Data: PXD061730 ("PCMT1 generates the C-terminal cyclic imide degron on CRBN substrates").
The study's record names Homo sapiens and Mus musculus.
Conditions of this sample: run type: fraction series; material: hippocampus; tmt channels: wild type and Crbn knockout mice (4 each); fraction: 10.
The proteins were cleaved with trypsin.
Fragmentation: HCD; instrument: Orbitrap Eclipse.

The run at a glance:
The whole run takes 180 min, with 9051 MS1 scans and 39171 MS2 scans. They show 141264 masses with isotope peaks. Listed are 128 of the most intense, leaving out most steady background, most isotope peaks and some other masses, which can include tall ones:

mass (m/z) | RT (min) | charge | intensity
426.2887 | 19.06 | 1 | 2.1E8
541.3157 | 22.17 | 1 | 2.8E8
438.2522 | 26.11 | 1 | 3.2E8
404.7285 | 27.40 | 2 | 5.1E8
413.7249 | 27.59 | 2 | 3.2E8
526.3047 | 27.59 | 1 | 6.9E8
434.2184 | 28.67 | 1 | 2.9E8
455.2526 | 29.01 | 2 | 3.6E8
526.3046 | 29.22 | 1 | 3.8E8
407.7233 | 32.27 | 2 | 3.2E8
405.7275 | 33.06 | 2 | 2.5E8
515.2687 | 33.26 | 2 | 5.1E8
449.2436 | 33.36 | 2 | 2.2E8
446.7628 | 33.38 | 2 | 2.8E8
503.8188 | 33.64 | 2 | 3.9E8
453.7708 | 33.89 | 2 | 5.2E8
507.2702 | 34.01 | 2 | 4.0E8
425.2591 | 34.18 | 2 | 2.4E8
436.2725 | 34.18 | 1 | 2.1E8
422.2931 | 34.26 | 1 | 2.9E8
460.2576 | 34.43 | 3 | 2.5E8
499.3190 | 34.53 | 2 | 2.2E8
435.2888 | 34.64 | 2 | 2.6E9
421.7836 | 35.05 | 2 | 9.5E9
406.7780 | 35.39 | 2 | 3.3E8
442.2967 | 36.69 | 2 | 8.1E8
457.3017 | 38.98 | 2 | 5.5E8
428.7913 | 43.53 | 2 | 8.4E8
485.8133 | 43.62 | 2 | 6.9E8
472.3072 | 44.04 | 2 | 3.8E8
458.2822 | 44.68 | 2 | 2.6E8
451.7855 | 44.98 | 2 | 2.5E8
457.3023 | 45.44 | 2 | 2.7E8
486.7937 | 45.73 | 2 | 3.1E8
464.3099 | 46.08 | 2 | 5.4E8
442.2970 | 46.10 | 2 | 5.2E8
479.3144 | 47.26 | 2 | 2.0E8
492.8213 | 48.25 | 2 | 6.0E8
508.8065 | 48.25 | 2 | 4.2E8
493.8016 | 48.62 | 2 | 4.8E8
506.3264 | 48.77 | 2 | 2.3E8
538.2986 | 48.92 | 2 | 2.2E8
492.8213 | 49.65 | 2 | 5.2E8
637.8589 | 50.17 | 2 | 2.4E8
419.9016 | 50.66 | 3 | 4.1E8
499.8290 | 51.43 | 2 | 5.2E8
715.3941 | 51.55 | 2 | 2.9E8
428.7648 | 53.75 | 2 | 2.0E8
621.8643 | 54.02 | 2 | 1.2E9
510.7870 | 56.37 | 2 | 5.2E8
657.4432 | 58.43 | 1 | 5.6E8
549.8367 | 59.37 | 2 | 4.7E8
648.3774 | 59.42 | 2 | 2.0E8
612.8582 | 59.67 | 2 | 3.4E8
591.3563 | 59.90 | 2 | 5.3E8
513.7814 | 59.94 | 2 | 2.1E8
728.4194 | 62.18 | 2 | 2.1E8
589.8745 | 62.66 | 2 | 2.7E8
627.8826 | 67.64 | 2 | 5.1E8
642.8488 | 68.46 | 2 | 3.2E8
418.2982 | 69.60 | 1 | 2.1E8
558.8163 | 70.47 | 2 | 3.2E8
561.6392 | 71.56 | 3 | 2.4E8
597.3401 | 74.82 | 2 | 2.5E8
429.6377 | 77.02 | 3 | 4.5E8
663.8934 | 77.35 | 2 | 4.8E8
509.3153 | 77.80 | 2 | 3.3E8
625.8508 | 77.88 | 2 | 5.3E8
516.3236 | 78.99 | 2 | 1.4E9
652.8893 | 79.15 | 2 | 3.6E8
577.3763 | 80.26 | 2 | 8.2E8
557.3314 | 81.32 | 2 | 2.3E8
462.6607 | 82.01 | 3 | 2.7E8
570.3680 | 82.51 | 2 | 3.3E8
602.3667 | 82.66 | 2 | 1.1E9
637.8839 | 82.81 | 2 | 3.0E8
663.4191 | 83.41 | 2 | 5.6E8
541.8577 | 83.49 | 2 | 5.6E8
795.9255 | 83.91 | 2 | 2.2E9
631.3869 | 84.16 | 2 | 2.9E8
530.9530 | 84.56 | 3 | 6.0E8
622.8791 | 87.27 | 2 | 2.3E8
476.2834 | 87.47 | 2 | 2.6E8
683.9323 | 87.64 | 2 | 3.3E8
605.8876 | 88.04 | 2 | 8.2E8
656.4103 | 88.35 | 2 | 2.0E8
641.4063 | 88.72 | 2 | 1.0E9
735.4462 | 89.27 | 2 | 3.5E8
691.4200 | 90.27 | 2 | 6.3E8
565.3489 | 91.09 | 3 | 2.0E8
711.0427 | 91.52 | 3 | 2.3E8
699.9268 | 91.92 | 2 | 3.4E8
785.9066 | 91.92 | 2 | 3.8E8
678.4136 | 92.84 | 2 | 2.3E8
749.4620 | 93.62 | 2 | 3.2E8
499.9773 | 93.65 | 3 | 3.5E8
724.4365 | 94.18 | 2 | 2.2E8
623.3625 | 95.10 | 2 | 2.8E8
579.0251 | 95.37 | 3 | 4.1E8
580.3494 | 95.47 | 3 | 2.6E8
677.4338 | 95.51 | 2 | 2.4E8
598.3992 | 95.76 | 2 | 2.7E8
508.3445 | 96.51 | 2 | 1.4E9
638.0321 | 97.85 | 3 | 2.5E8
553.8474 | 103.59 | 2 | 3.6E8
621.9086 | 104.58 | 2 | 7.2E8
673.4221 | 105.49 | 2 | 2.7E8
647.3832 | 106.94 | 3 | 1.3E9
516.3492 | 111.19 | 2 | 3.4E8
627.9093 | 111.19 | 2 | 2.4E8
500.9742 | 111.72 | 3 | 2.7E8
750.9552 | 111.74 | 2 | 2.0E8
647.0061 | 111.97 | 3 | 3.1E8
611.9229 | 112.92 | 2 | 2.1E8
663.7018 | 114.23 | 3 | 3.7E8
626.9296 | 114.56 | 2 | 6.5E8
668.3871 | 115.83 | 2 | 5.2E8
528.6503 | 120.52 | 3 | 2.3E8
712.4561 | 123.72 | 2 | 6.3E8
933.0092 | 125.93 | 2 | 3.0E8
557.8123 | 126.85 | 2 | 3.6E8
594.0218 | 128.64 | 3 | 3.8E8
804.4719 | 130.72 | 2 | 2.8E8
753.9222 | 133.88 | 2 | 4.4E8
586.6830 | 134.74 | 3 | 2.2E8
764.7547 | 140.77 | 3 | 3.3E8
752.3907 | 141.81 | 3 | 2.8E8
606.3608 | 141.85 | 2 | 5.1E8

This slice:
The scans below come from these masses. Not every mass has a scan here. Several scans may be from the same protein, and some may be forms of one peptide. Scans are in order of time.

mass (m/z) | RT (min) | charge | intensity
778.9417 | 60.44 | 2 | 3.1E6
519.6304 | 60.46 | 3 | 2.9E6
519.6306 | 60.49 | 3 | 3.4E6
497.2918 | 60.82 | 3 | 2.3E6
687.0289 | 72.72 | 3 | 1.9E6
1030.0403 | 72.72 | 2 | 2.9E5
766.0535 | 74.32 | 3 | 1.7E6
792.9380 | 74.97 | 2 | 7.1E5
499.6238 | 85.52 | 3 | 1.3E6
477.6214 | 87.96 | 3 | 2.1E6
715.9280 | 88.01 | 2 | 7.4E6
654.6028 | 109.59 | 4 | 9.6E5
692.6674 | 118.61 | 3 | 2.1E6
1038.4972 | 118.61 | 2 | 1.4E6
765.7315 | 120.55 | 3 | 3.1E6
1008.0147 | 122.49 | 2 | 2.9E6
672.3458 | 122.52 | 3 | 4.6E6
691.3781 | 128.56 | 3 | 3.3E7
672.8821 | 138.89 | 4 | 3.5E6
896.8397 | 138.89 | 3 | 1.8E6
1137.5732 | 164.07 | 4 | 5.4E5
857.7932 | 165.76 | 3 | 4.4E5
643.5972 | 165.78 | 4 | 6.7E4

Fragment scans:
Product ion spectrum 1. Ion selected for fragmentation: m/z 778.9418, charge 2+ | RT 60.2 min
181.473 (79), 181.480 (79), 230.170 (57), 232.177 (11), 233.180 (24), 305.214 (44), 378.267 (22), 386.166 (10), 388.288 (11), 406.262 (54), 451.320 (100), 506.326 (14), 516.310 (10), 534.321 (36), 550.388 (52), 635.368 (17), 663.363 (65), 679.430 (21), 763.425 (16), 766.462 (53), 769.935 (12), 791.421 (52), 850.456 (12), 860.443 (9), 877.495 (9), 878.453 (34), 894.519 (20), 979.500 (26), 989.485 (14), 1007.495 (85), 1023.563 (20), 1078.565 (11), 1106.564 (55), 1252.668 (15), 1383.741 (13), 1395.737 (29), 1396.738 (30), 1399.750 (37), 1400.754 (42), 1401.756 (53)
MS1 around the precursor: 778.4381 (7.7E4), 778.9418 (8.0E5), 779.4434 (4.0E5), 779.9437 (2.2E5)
Sequence: [+304.2071]-TQEQSEVK[+304.2071]
Reliability: 0.99
From: Zinc transporter ZIP10 (Slc39a10, Q6P5F6)
Labelled peaks: 451.320 [y_1], 550.388 [y_2], 679.430 [y_3], 766.462 [y_4], 894.519 [y_5], 1023.563 [y_6], 406.262 [b_1], 534.321 [b_2], 663.363 [b_3], 791.421 [b_4], 878.453 [b_5], 1007.495 [b_6], 1106.564 [b_7], 877.495 [y_5-17], 516.310 [b_2-18], 860.443 [b_5-18], 989.485 [b_6-18], 378.267 [a_1], 506.326 [a_2], 635.368 [a_3], 763.425 [a_4], 850.456 [a_5], 979.500 [a_6], 1078.565 [a_7], 769.935 [prec-18(2+)], 386.166 [internal QEQ], 305.214 [whole tag]

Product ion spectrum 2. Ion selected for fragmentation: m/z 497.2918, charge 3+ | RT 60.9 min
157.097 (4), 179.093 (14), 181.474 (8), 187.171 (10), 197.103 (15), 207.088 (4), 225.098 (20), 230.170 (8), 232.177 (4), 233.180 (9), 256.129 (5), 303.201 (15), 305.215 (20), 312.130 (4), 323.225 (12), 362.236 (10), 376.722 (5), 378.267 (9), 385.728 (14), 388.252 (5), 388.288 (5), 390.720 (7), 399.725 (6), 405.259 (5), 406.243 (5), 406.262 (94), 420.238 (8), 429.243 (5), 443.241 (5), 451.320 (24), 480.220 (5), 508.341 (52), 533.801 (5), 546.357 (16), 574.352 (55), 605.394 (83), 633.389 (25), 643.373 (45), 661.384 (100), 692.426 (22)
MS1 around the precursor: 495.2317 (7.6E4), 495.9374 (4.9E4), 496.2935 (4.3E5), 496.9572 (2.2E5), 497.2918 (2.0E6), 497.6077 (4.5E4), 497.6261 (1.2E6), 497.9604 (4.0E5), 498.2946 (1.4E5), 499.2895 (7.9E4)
Sequence: [+304.2071]-TPASHSPGK[+304.2071]
Reliability: 0.99
From: Microtubule-associated tumor suppressor candidate 2 homolog (Mtus2, Q3UHD3)
Labelled peaks: 451.320 [y_1], 508.341 [y_2], 605.394 [y_3], 303.201 [y_3(2+)], 692.426 [y_4], 406.262 [b_1], 574.352 [b_3], 661.384 [b_4], 399.725 [b_5(2+)], 443.241 [b_6(2+)], 406.243 [y_5-18(2+)], 533.801 [y_8-18(2+)], 643.373 [b_4-18], 390.720 [b_5-18(2+)], 378.267 [a_1], 546.357 [a_3], 633.389 [a_4], 197.103 [internal SH-28], 207.088 [internal SH-18], 225.098 [internal SH], 256.129 [internal PAS], 312.130 [internal SHS], 480.220 [internal PASHS], 305.215 [whole tag]

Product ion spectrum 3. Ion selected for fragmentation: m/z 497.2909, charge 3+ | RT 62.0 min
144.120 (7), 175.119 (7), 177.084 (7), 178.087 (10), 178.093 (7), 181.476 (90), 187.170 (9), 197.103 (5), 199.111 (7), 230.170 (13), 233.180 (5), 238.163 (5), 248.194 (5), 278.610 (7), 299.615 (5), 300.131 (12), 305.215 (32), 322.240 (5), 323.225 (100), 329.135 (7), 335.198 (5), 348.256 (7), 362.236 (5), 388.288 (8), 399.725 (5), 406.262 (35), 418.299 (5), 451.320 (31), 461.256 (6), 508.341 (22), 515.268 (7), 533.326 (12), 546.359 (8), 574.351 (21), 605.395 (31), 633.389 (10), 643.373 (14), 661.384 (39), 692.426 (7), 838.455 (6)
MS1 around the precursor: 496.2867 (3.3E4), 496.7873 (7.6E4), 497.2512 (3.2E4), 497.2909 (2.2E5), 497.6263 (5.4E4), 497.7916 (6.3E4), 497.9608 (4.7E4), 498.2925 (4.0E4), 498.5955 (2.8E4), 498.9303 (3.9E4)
The same precursor as scan 2. Recurring here: scan 2's b_1, b_3, b_4, b_5(2+), y_1, y_2, y_3 and y_4.
Sequence: [+304.2071]-TPASHSPGK[+304.2071]
Reliability: 0.99
From: Microtubule-associated tumor suppressor candidate 2 homolog (Mtus2, Q3UHD3)
Labelled peaks: 451.320 [y_1], 508.341 [y_2], 605.395 [y_3], 692.426 [y_4], 406.262 [b_1], 574.351 [b_3], 661.384 [b_4], 399.725 [b_5(2+)], 643.373 [b_4-18], 546.359 [a_3], 633.389 [a_4], 305.215 [whole tag]

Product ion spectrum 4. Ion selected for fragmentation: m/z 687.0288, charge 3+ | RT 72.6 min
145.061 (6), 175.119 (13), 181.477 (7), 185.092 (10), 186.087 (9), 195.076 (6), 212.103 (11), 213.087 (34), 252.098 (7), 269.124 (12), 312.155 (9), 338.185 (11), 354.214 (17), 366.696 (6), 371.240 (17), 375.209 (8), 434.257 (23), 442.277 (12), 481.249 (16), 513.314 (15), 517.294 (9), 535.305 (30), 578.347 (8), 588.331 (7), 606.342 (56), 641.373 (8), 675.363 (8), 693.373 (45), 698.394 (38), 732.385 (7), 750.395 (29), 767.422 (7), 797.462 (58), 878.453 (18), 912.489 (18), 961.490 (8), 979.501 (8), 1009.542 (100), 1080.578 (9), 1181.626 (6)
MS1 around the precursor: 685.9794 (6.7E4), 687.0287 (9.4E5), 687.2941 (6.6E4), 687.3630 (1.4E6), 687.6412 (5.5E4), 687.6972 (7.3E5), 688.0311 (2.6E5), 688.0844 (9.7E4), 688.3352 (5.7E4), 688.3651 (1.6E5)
Sequence: [+304.2071]-ETASGQTAPDVGQAAPVR
Reliability: 0.99
From: Microtubule-associated tumor suppressor candidate 2 homolog (Mtus2, Q3UHD3)
Labelled peaks: 175.119 [y_1], 371.240 [y_3], 442.277 [y_4], 513.314 [y_5], 641.373 [y_6], 698.394 [y_7], 797.462 [y_8], 912.489 [y_9], 1009.542 [y_10], 1080.578 [y_11], 1181.626 [y_12], 434.257 [b_1], 535.305 [b_2], 606.342 [b_3], 693.373 [b_4], 750.395 [b_5], 878.453 [b_6], 979.501 [b_7], 354.214 [y_3-17], 517.294 [b_2-18], 588.331 [b_3-18], 675.363 [b_4-18], 732.385 [b_5-18], 961.490 [b_7-18], 578.347 [a_3], 145.061 [internal SG], 185.092 [internal PD-28], 186.087 [internal GQ], 213.087 [internal PD], 312.155 [internal PDV]

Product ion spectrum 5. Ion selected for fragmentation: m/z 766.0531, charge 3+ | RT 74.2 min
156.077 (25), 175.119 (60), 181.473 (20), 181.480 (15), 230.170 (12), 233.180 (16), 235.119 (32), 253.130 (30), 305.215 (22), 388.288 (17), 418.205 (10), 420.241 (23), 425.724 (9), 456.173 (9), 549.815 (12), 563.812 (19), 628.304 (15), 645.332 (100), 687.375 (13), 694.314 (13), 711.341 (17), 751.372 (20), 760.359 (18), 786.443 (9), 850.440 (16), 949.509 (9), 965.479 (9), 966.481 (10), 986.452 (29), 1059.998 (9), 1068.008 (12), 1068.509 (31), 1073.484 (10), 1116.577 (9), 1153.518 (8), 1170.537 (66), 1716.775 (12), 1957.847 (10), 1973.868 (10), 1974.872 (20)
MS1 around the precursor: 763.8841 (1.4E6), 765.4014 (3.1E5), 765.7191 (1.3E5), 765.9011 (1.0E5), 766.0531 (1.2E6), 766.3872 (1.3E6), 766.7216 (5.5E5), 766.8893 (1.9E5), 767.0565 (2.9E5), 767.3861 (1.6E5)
Sequence: [+304.2071]-DC[+57.0215]NK[+304.2071]PSPEDNIQDR
Reliability: 0.99
From: Ceruloplasmin (Cp, Q61147)
Labelled peaks: 175.119 [y_1], 418.205 [y_3], 645.332 [y_5], 760.359 [y_6], 986.452 [y_8], 1073.484 [y_9], 1170.537 [y_10], 420.241 [b_1], 694.314 [b_3], 563.812 [b_4(2+)], 628.304 [y_5-17], 1153.518 [y_10-17], 850.440 [y_12-17(2+)], 456.173 [internal PEDN], 305.215 [whole tag]

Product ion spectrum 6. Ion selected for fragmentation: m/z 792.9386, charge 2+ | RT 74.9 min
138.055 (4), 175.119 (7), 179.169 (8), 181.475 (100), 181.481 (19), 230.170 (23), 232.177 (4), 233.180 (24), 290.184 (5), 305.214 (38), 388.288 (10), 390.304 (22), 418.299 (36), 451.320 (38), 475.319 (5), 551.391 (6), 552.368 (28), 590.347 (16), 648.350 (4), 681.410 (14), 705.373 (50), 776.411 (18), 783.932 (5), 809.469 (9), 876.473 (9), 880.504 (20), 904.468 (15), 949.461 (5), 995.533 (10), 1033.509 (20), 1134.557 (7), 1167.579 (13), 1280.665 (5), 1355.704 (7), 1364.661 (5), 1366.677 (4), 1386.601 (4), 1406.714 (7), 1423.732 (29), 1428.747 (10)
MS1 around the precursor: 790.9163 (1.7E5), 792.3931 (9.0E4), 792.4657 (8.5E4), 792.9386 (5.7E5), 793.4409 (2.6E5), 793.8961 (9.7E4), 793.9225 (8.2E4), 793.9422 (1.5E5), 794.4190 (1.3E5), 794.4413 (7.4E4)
Sequence: [+304.2071]-LGDDAQETK[+304.2071]
Reliability: 0.99
From: SEC14 domain and spectrin repeat-containing protein 1 (Sestd1, Q80UK0)
Labelled peaks: 451.320 [y_1], 552.368 [y_2], 681.410 [y_3], 809.469 [y_4], 880.504 [y_5], 995.533 [y_6], 1167.579 [y_8], 418.299 [b_1], 475.319 [b_2], 590.347 [b_3], 705.373 [b_4], 776.411 [b_5], 904.468 [b_6], 1033.509 [b_7], 1134.557 [b_8], 390.304 [a_1], 876.473 [a_6], 783.932 [prec-18(2+)], 305.214 [whole tag]

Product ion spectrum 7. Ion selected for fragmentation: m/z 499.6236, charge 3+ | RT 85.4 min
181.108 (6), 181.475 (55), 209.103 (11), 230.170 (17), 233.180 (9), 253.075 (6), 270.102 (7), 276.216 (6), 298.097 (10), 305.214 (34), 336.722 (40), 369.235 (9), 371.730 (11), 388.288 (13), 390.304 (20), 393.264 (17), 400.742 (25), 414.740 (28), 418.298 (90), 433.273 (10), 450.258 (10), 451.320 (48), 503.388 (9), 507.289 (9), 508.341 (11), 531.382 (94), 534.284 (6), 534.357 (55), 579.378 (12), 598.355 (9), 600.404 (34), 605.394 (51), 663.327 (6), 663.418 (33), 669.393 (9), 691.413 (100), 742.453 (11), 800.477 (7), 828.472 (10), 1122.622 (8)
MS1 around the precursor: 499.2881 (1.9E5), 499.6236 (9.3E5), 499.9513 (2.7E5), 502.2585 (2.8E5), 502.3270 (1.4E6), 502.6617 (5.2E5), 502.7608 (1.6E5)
Sequence: [+304.2071]-LLC[+57.0215]HAM[+15.9949]K[+304.2071]
Reliability: 0.99
From: Neurobeachin (Nbea, Q9EPN1)
Labelled peaks: 451.320 [y_1], 598.355 [y_2], 669.393 [y_3], 418.298 [b_1], 531.382 [b_2], 691.413 [b_3], 828.472 [b_4], 414.740 [b_4(2+)], 450.258 [b_5(2+)], 534.357 [y_2-64], 605.394 [y_3-64], 742.453 [y_4-64], 390.304 [a_1], 503.388 [a_2], 663.418 [a_3], 800.477 [a_4], 181.108 [internal HA-28], 209.103 [internal HA], 270.102 [internal C[+57.0215]H-28], 298.097 [internal C[+57.0215]H], 305.214 [whole tag]

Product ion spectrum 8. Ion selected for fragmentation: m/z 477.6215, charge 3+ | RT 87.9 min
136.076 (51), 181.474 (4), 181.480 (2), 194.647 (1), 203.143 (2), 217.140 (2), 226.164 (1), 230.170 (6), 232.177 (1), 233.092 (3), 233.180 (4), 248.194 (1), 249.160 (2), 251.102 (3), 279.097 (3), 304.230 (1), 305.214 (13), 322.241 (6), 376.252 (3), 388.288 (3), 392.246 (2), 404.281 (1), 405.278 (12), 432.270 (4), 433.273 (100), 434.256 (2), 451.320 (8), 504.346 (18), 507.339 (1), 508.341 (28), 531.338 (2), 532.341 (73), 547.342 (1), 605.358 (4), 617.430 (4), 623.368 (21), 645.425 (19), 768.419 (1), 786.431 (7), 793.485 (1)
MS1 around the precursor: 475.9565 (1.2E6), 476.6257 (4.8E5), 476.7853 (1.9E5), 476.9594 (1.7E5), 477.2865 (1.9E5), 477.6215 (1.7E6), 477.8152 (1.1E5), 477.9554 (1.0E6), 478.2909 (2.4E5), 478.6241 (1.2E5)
Sequence: [+304.2071]-QVLYDGK[+304.2071]
Reliability: 0.99
From: Neurobeachin (Nbea, Q9EPN1)
Labelled peaks: 451.320 [y_1], 226.164 [y_1(2+)], 508.341 [y_2], 623.368 [y_3], 786.431 [y_4], 433.273 [b_1], 532.341 [b_2], 645.425 [b_3], 605.358 [y_3-18], 768.419 [y_4-18], 405.278 [a_1], 504.346 [a_2], 617.430 [a_3], 251.102 [internal YD-28], 279.097 [internal YD], 136.076 [imm. Y], 305.214 [whole tag]

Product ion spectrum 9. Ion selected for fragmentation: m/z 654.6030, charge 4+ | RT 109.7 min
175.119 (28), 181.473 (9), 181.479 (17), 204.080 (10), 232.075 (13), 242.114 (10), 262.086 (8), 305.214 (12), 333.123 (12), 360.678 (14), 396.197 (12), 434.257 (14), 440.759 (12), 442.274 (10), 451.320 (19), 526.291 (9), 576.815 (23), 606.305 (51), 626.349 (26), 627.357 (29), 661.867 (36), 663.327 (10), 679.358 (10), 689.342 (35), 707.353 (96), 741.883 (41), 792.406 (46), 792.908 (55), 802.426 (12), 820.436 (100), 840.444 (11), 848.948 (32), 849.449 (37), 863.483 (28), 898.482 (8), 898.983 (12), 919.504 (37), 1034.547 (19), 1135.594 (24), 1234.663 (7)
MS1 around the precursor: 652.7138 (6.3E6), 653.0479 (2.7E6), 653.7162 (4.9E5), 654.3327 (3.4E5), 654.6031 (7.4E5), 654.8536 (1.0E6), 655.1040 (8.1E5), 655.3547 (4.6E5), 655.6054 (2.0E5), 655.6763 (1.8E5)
Sequence: [+304.2071]-EGDTLVLTC[+57.0215]AVTGNPRPNQIR
Reliability: 0.99
From: Cell adhesion molecule 4 (Cadm4, Q8R464)
Labelled peaks: 175.119 [y_1], 627.357 [y_5], 440.759 [y_7(2+)], 526.291 [y_9(2+)], 576.815 [y_10(2+)], 626.349 [y_11(2+)], 661.867 [y_12(2+)], 741.883 [y_13(2+)], 792.406 [y_14(2+)], 848.948 [y_15(2+)], 898.482 [y_16(2+)], 434.257 [b_1], 606.305 [b_3], 707.353 [b_4], 820.436 [b_5], 919.504 [b_6], 863.483 [y_7-17], 1034.547 [y_9-17], 1135.594 [y_10-17], 1234.663 [y_11-17], 840.444 [y_15-17(2+)], 689.342 [b_4-18], 802.426 [b_5-18], 679.358 [a_4], 204.080 [internal C[+57.0215]A-28], 232.075 [internal C[+57.0215]A], 262.086 [internal TC[+57.0215]], 333.123 [internal TC[+57.0215]A], 305.214 [whole tag], 792.908 [y_14(2+) M+1], 849.449 [y_15(2+) M+1], 898.983 [y_16(2+) M+1]

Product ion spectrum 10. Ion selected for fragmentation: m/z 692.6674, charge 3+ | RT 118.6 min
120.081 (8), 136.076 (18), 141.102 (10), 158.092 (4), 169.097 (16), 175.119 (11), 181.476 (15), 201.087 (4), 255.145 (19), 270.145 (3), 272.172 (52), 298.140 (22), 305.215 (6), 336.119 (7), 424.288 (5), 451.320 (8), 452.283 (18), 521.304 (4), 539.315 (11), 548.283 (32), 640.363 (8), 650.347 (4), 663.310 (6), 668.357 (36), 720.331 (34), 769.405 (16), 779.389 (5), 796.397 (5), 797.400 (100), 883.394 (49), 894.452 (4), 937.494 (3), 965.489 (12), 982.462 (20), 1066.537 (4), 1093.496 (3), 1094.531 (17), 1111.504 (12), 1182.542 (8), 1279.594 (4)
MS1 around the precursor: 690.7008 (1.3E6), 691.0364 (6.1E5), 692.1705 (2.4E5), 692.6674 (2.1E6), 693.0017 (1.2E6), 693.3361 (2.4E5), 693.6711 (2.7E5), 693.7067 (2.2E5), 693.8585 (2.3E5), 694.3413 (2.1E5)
Sequence: [+304.2071]-FSEEPAEVYGDFEPR
Reliability: 0.99
From: Isoform 2 of Torsin-1A-interacting protein 1 (Tor1aip1, Q921T2-2) (or a close relative)
Labelled peaks: 175.119 [y_1], 272.172 [y_2], 548.283 [y_4], 663.310 [y_5], 720.331 [y_6], 883.394 [y_7], 982.462 [y_8], 1111.504 [y_9], 1182.542 [y_10], 1279.594 [y_11], 452.283 [b_1], 539.315 [b_2], 668.357 [b_3], 797.400 [b_4], 894.452 [b_5], 965.489 [b_6], 1094.531 [b_7], 158.092 [y_1-17], 255.145 [y_2-17], 1093.496 [y_9-18], 521.304 [b_2-18], 650.347 [b_3-18], 779.389 [b_4-18], 424.288 [a_1], 640.363 [a_3], 769.405 [a_4], 937.494 [a_6], 1066.537 [a_7], 141.102 [internal PA-28], 169.097 [internal PA], 201.087 [internal AE], 298.140 [internal EPA], 336.119 [internal YGD], 120.081 [imm. F], 136.076 [imm. Y], 305.215 [whole tag]

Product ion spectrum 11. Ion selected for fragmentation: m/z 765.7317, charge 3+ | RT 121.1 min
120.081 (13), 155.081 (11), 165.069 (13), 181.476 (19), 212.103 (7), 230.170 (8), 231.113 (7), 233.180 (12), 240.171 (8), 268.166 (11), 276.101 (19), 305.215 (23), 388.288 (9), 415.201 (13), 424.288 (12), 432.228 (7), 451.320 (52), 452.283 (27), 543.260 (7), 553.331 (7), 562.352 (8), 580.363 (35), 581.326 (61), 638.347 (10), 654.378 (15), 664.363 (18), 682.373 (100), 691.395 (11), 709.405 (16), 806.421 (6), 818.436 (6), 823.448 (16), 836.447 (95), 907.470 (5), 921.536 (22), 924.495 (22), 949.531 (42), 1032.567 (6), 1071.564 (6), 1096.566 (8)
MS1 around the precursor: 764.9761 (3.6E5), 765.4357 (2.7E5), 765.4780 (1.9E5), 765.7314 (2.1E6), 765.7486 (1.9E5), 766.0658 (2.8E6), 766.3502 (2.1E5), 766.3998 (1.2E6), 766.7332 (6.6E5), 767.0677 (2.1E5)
Sequence: [+304.2071]-FETPGIM[+15.9949]QFTNEEK[+304.2071]
Reliability: 0.99
From: 2-oxoglutarate dehydrogenase complex component E1 (Ogdh, Q60597)
Labelled peaks: 451.320 [y_1], 580.363 [y_2], 709.405 [y_3], 823.448 [y_4], 924.495 [y_5], 1071.564 [y_6], 452.283 [b_1], 581.326 [b_2], 682.373 [b_3], 836.447 [b_5], 949.531 [b_6], 1096.566 [b_7], 562.352 [y_2-18], 691.395 [y_3-18], 806.421 [y_4-17], 907.470 [y_5-17], 664.363 [b_3-18], 818.436 [b_5-18], 1032.567 [b_7-64], 424.288 [a_1], 553.331 [a_2], 654.378 [a_3], 921.536 [a_6], 155.081 [internal PG], 268.166 [internal PGI], 276.101 [internal M[+15.9949]Q], 415.201 [internal PGIM[+15.9949]], 543.260 [internal PGIM[+15.9949]Q], 120.081 [imm. F], 305.215 [whole tag]

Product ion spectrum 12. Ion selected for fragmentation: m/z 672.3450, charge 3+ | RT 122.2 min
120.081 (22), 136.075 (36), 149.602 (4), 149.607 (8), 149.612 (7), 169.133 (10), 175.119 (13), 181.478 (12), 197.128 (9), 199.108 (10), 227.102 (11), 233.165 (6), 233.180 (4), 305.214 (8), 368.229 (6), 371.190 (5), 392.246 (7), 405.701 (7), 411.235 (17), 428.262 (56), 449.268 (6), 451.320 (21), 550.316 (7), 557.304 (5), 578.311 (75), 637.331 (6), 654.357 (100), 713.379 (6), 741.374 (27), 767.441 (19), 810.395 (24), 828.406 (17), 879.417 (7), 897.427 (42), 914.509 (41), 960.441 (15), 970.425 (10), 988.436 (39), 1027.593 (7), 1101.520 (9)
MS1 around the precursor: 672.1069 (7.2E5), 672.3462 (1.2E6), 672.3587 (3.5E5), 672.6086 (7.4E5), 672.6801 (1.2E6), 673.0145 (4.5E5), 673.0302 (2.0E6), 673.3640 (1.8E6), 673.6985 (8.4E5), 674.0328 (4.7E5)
Sequence: [+304.2071]-SGEYSC[+57.0215]IFLPEPVGR
Reliability: 0.99
From: Basigin (Bsg, P18572)
Labelled peaks: 175.119 [y_1], 428.262 [y_4], 557.304 [y_5], 654.357 [y_6], 767.441 [y_7], 914.509 [y_8], 1027.593 [y_9], 392.246 [b_1], 449.268 [b_2], 578.311 [b_3], 741.374 [b_4], 828.406 [b_5], 988.436 [b_6], 1101.520 [b_7], 411.235 [y_4-17], 637.331 [y_6-17], 810.395 [b_5-18], 970.425 [b_6-18], 550.316 [a_3], 713.379 [a_4], 960.441 [a_6], 169.133 [internal PV-28], 197.128 [internal PV], 199.108 [internal PE-28], 227.102 [internal PE], 120.081 [imm. F], 136.075 [imm. Y], 305.214 [whole tag]

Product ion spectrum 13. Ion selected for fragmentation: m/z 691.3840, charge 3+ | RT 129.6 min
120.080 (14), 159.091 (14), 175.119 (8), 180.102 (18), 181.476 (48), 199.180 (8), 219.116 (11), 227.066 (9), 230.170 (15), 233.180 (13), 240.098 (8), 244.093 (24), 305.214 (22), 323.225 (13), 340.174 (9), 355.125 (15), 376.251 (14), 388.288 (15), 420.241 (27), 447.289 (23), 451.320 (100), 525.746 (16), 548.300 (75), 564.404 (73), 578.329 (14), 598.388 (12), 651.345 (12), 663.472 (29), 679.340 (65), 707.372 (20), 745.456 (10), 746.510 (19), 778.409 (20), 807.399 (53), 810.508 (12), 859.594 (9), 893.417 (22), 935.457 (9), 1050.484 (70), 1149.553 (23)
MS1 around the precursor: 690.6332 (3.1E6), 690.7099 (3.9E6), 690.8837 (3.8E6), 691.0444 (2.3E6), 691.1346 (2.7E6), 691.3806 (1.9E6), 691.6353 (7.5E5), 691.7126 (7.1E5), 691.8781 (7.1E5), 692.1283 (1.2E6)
Sequence: [+304.2071]-DQMQQDVIM[+15.9949]VLK[+304.2071]
Reliability: 0.99
From: Neurobeachin (Nbea, Q9EPN1)
Labelled peaks: 451.320 [y_1], 564.404 [y_2], 663.472 [y_3], 810.508 [y_4], 420.241 [b_1], 548.300 [b_2], 679.340 [b_3], 807.399 [b_4], 935.457 [b_5], 1050.484 [b_6], 1149.553 [b_7], 746.510 [y_4-64], 859.594 [y_5-64], 651.345 [a_3], 244.093 [internal QD], 305.214 [whole tag]

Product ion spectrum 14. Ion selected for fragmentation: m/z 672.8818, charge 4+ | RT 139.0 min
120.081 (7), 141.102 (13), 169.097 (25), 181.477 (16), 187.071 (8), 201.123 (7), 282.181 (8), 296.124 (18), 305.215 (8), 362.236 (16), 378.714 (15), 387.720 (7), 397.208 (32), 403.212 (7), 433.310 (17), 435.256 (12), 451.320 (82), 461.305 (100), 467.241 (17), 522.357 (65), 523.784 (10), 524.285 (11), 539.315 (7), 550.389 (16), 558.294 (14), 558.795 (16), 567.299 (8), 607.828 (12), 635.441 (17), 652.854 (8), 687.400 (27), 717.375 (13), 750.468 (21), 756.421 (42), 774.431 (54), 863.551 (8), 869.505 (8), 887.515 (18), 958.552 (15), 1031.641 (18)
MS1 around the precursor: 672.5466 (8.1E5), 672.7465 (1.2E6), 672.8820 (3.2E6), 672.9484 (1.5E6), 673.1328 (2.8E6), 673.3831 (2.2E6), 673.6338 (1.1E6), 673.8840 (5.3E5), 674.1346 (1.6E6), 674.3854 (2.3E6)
Sequence: [+304.2071]-GVPESLASGEGAGAGLPALDLAK[+304.2071]
Reliability: 0.99
From: Putative hydrolase DDAH2 (Ddah2, Q99LD8)
Labelled peaks: 451.320 [y_1], 522.357 [y_2], 635.441 [y_3], 750.468 [y_4], 863.551 [y_5], 1031.641 [y_7], 362.236 [b_1], 461.305 [b_2], 687.400 [b_4], 774.431 [b_5], 887.515 [b_6], 958.552 [b_7], 756.421 [b_5-18], 869.505 [b_6-18], 433.310 [a_2], 141.102 [internal PA-28], 169.097 [internal PA], 187.071 [internal GE], 201.123 [internal SL], 282.181 [internal LPA], 397.208 [internal PALD], 305.215 [whole tag]

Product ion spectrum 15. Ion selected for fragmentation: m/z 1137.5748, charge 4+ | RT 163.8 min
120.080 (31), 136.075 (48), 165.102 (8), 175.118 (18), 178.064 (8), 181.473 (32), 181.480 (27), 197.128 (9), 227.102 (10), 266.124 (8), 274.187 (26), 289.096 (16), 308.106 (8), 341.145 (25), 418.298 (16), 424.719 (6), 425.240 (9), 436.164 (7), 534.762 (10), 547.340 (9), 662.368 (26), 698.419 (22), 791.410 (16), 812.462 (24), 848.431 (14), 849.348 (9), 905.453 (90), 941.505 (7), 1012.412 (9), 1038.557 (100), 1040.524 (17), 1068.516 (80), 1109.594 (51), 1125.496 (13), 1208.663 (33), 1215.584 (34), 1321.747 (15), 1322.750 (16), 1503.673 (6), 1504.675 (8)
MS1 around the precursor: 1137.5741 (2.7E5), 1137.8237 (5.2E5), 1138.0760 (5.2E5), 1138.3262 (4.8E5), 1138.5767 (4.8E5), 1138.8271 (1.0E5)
Sequence: [+304.2071]-LEDEGGYFC[+57.0215]QLYTEDTHHQIATLTVLVAPENPVVEVR
Reliability: 0.99
From: Cell adhesion molecule 4 (Cadm4, Q8R464)
Labelled peaks: 175.118 [y_1], 274.187 [y_2], 698.419 [y_6], 812.462 [y_7], 941.505 [y_8], 1038.557 [y_9], 1109.594 [y_10], 1208.663 [y_11], 1321.747 [y_12], 418.298 [b_1], 547.340 [b_2], 662.368 [b_3], 791.410 [b_4], 848.431 [b_5], 905.453 [b_6], 1068.516 [b_7], 1215.584 [b_8], 1503.673 [b_10], 1040.524 [a_7], 197.128 [internal PV], 227.102 [internal PE], 266.124 [internal HQ], 289.096 [internal C[+57.0215]Q], 308.106 [internal FC[+57.0215]], 341.145 [internal PEN], 425.240 [internal PVVE], 436.164 [internal FC[+57.0215]Q], 120.080 [imm. F], 136.075 [imm. Y], 1322.750 [y_12 M+1], 1504.675 [b_10 M+1]

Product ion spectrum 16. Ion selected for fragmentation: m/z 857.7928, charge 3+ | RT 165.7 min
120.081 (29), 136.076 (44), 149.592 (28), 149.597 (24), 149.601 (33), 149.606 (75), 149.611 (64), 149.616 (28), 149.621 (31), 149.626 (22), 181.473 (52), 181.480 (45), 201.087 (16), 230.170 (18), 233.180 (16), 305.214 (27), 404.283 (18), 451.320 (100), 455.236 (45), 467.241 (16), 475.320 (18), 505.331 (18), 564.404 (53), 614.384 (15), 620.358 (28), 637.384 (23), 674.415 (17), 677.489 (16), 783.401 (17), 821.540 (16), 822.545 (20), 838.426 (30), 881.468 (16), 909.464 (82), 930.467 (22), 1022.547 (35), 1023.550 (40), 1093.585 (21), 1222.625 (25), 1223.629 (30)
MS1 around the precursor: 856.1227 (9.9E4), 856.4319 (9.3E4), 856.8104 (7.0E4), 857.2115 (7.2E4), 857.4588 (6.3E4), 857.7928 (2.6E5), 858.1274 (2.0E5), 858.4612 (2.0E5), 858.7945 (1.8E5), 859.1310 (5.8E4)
Sequence: [+304.2071]-TVDW[+31.9898]ALAEYM[+15.9949]AFGSLLK[+304.2071]
Reliability: 0.90
From: 2-oxoglutarate dehydrogenase complex component E1 (Ogdh, Q60597) (or a close relative)
Labelled peaks: 451.320 [y_1], 564.404 [y_2], 677.489 [y_3], 821.540 [y_5], 505.331 [b_2], 620.358 [b_3], 838.426 [b_4], 909.464 [b_5], 1022.547 [b_6], 1093.585 [b_7], 1222.625 [b_8], 881.468 [a_5], 120.081 [imm. F], 136.076 [imm. Y], 305.214 [whole tag], 1023.550 [b_6 M+1], 1223.629 [b_8 M+1]

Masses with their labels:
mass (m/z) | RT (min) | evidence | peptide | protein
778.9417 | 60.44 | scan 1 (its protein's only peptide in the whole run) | [+304.2071]-TQEQSEVK[+304.2071] | Slc39a10 (rests on one peptide)
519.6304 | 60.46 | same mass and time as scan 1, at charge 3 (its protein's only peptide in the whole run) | [+304.2071]-TQEQSEVK[+304.2071] | Slc39a10 (rests on one peptide)
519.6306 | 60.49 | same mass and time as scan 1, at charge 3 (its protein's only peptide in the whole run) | [+304.2071]-TQEQSEVK[+304.2071] | Slc39a10 (rests on one peptide)
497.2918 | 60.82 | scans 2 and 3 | [+304.2071]-TPASHSPGK[+304.2071] | Mtus2
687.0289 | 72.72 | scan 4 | [+304.2071]-ETASGQTAPDVGQAAPVR | Mtus2
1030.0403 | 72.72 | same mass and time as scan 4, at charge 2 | [+304.2071]-ETASGQTAPDVGQAAPVR | Mtus2
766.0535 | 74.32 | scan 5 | [+304.2071]-DC[+57.0215]NK[+304.2071]PSPEDNIQDR | Cp
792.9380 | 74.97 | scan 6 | [+304.2071]-LGDDAQETK[+304.2071] | Sestd1
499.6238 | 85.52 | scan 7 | [+304.2071]-LLC[+57.0215]HAM[+15.9949]K[+304.2071] | Nbea
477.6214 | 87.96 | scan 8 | [+304.2071]-QVLYDGK[+304.2071] | Nbea
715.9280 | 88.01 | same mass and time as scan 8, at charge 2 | [+304.2071]-QVLYDGK[+304.2071] | Nbea
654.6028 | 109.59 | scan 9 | [+304.2071]-EGDTLVLTC[+57.0215]AVTGNPRPNQIR | Cadm4
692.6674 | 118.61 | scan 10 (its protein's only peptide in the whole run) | [+304.2071]-FSEEPAEVYGDFEPR | Tor1aip1 (or a close relative) (rests on one peptide)
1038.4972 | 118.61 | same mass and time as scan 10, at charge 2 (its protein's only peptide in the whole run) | [+304.2071]-FSEEPAEVYGDFEPR | Tor1aip1 (or a close relative) (rests on one peptide)
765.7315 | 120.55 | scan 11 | [+304.2071]-FETPGIM[+15.9949]QFTNEEK[+304.2071] | Ogdh
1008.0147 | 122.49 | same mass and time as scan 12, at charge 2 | [+304.2071]-SGEYSC[+57.0215]IFLPEPVGR | Bsg
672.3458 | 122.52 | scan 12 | [+304.2071]-SGEYSC[+57.0215]IFLPEPVGR | Bsg
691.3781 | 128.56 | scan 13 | [+304.2071]-DQMQQDVIM[+15.9949]VLK[+304.2071] | Nbea
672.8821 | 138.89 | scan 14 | [+304.2071]-GVPESLASGEGAGAGLPALDLAK[+304.2071] | Ddah2
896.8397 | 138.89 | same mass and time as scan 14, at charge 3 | [+304.2071]-GVPESLASGEGAGAGLPALDLAK[+304.2071] | Ddah2
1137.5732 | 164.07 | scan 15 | [+304.2071]-LEDEGGYFC[+57.0215]QLYTEDTHHQIATLTVLVAPENPVVEVR | Cadm4
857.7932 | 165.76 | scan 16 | [+304.2071]-TVDW[+31.9898]ALAEYM[+15.9949]AFGSLLK[+304.2071] | Ogdh (or a close relative)
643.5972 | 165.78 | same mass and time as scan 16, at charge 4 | [+304.2071]-TVDW[+31.9898]ALAEYM[+15.9949]AFGSLLK[+304.2071] | Ogdh (or a close relative)

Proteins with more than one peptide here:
- Scans 2, 3 and 4: 2 peptides of Microtubule-associated tumor suppressor candidate 2 homolog (Mtus2, Q3UHD3). These scans cover residues 212-220 and 412-429 of its 1353 residues.
- Scans 7, 8 and 13: 3 peptides of Neurobeachin (Nbea, Q9EPN1). These scans cover residues 422-428, 1959-1965 and 2571-2582 of its 2936 residues.
- Scans 9 and 15: 2 peptides of Cell adhesion molecule 4 (Cadm4, Q8R464). These scans cover residues 96-132 and 237-257 of its 388 residues.
- Scans 11 and 16: 2 peptides of 2-oxoglutarate dehydrogenase complex component E1 (Ogdh, Q60597). These scans cover residues 238-251 and 650-666 of its 1023 residues. 1 of the peptides could also come from a close relative.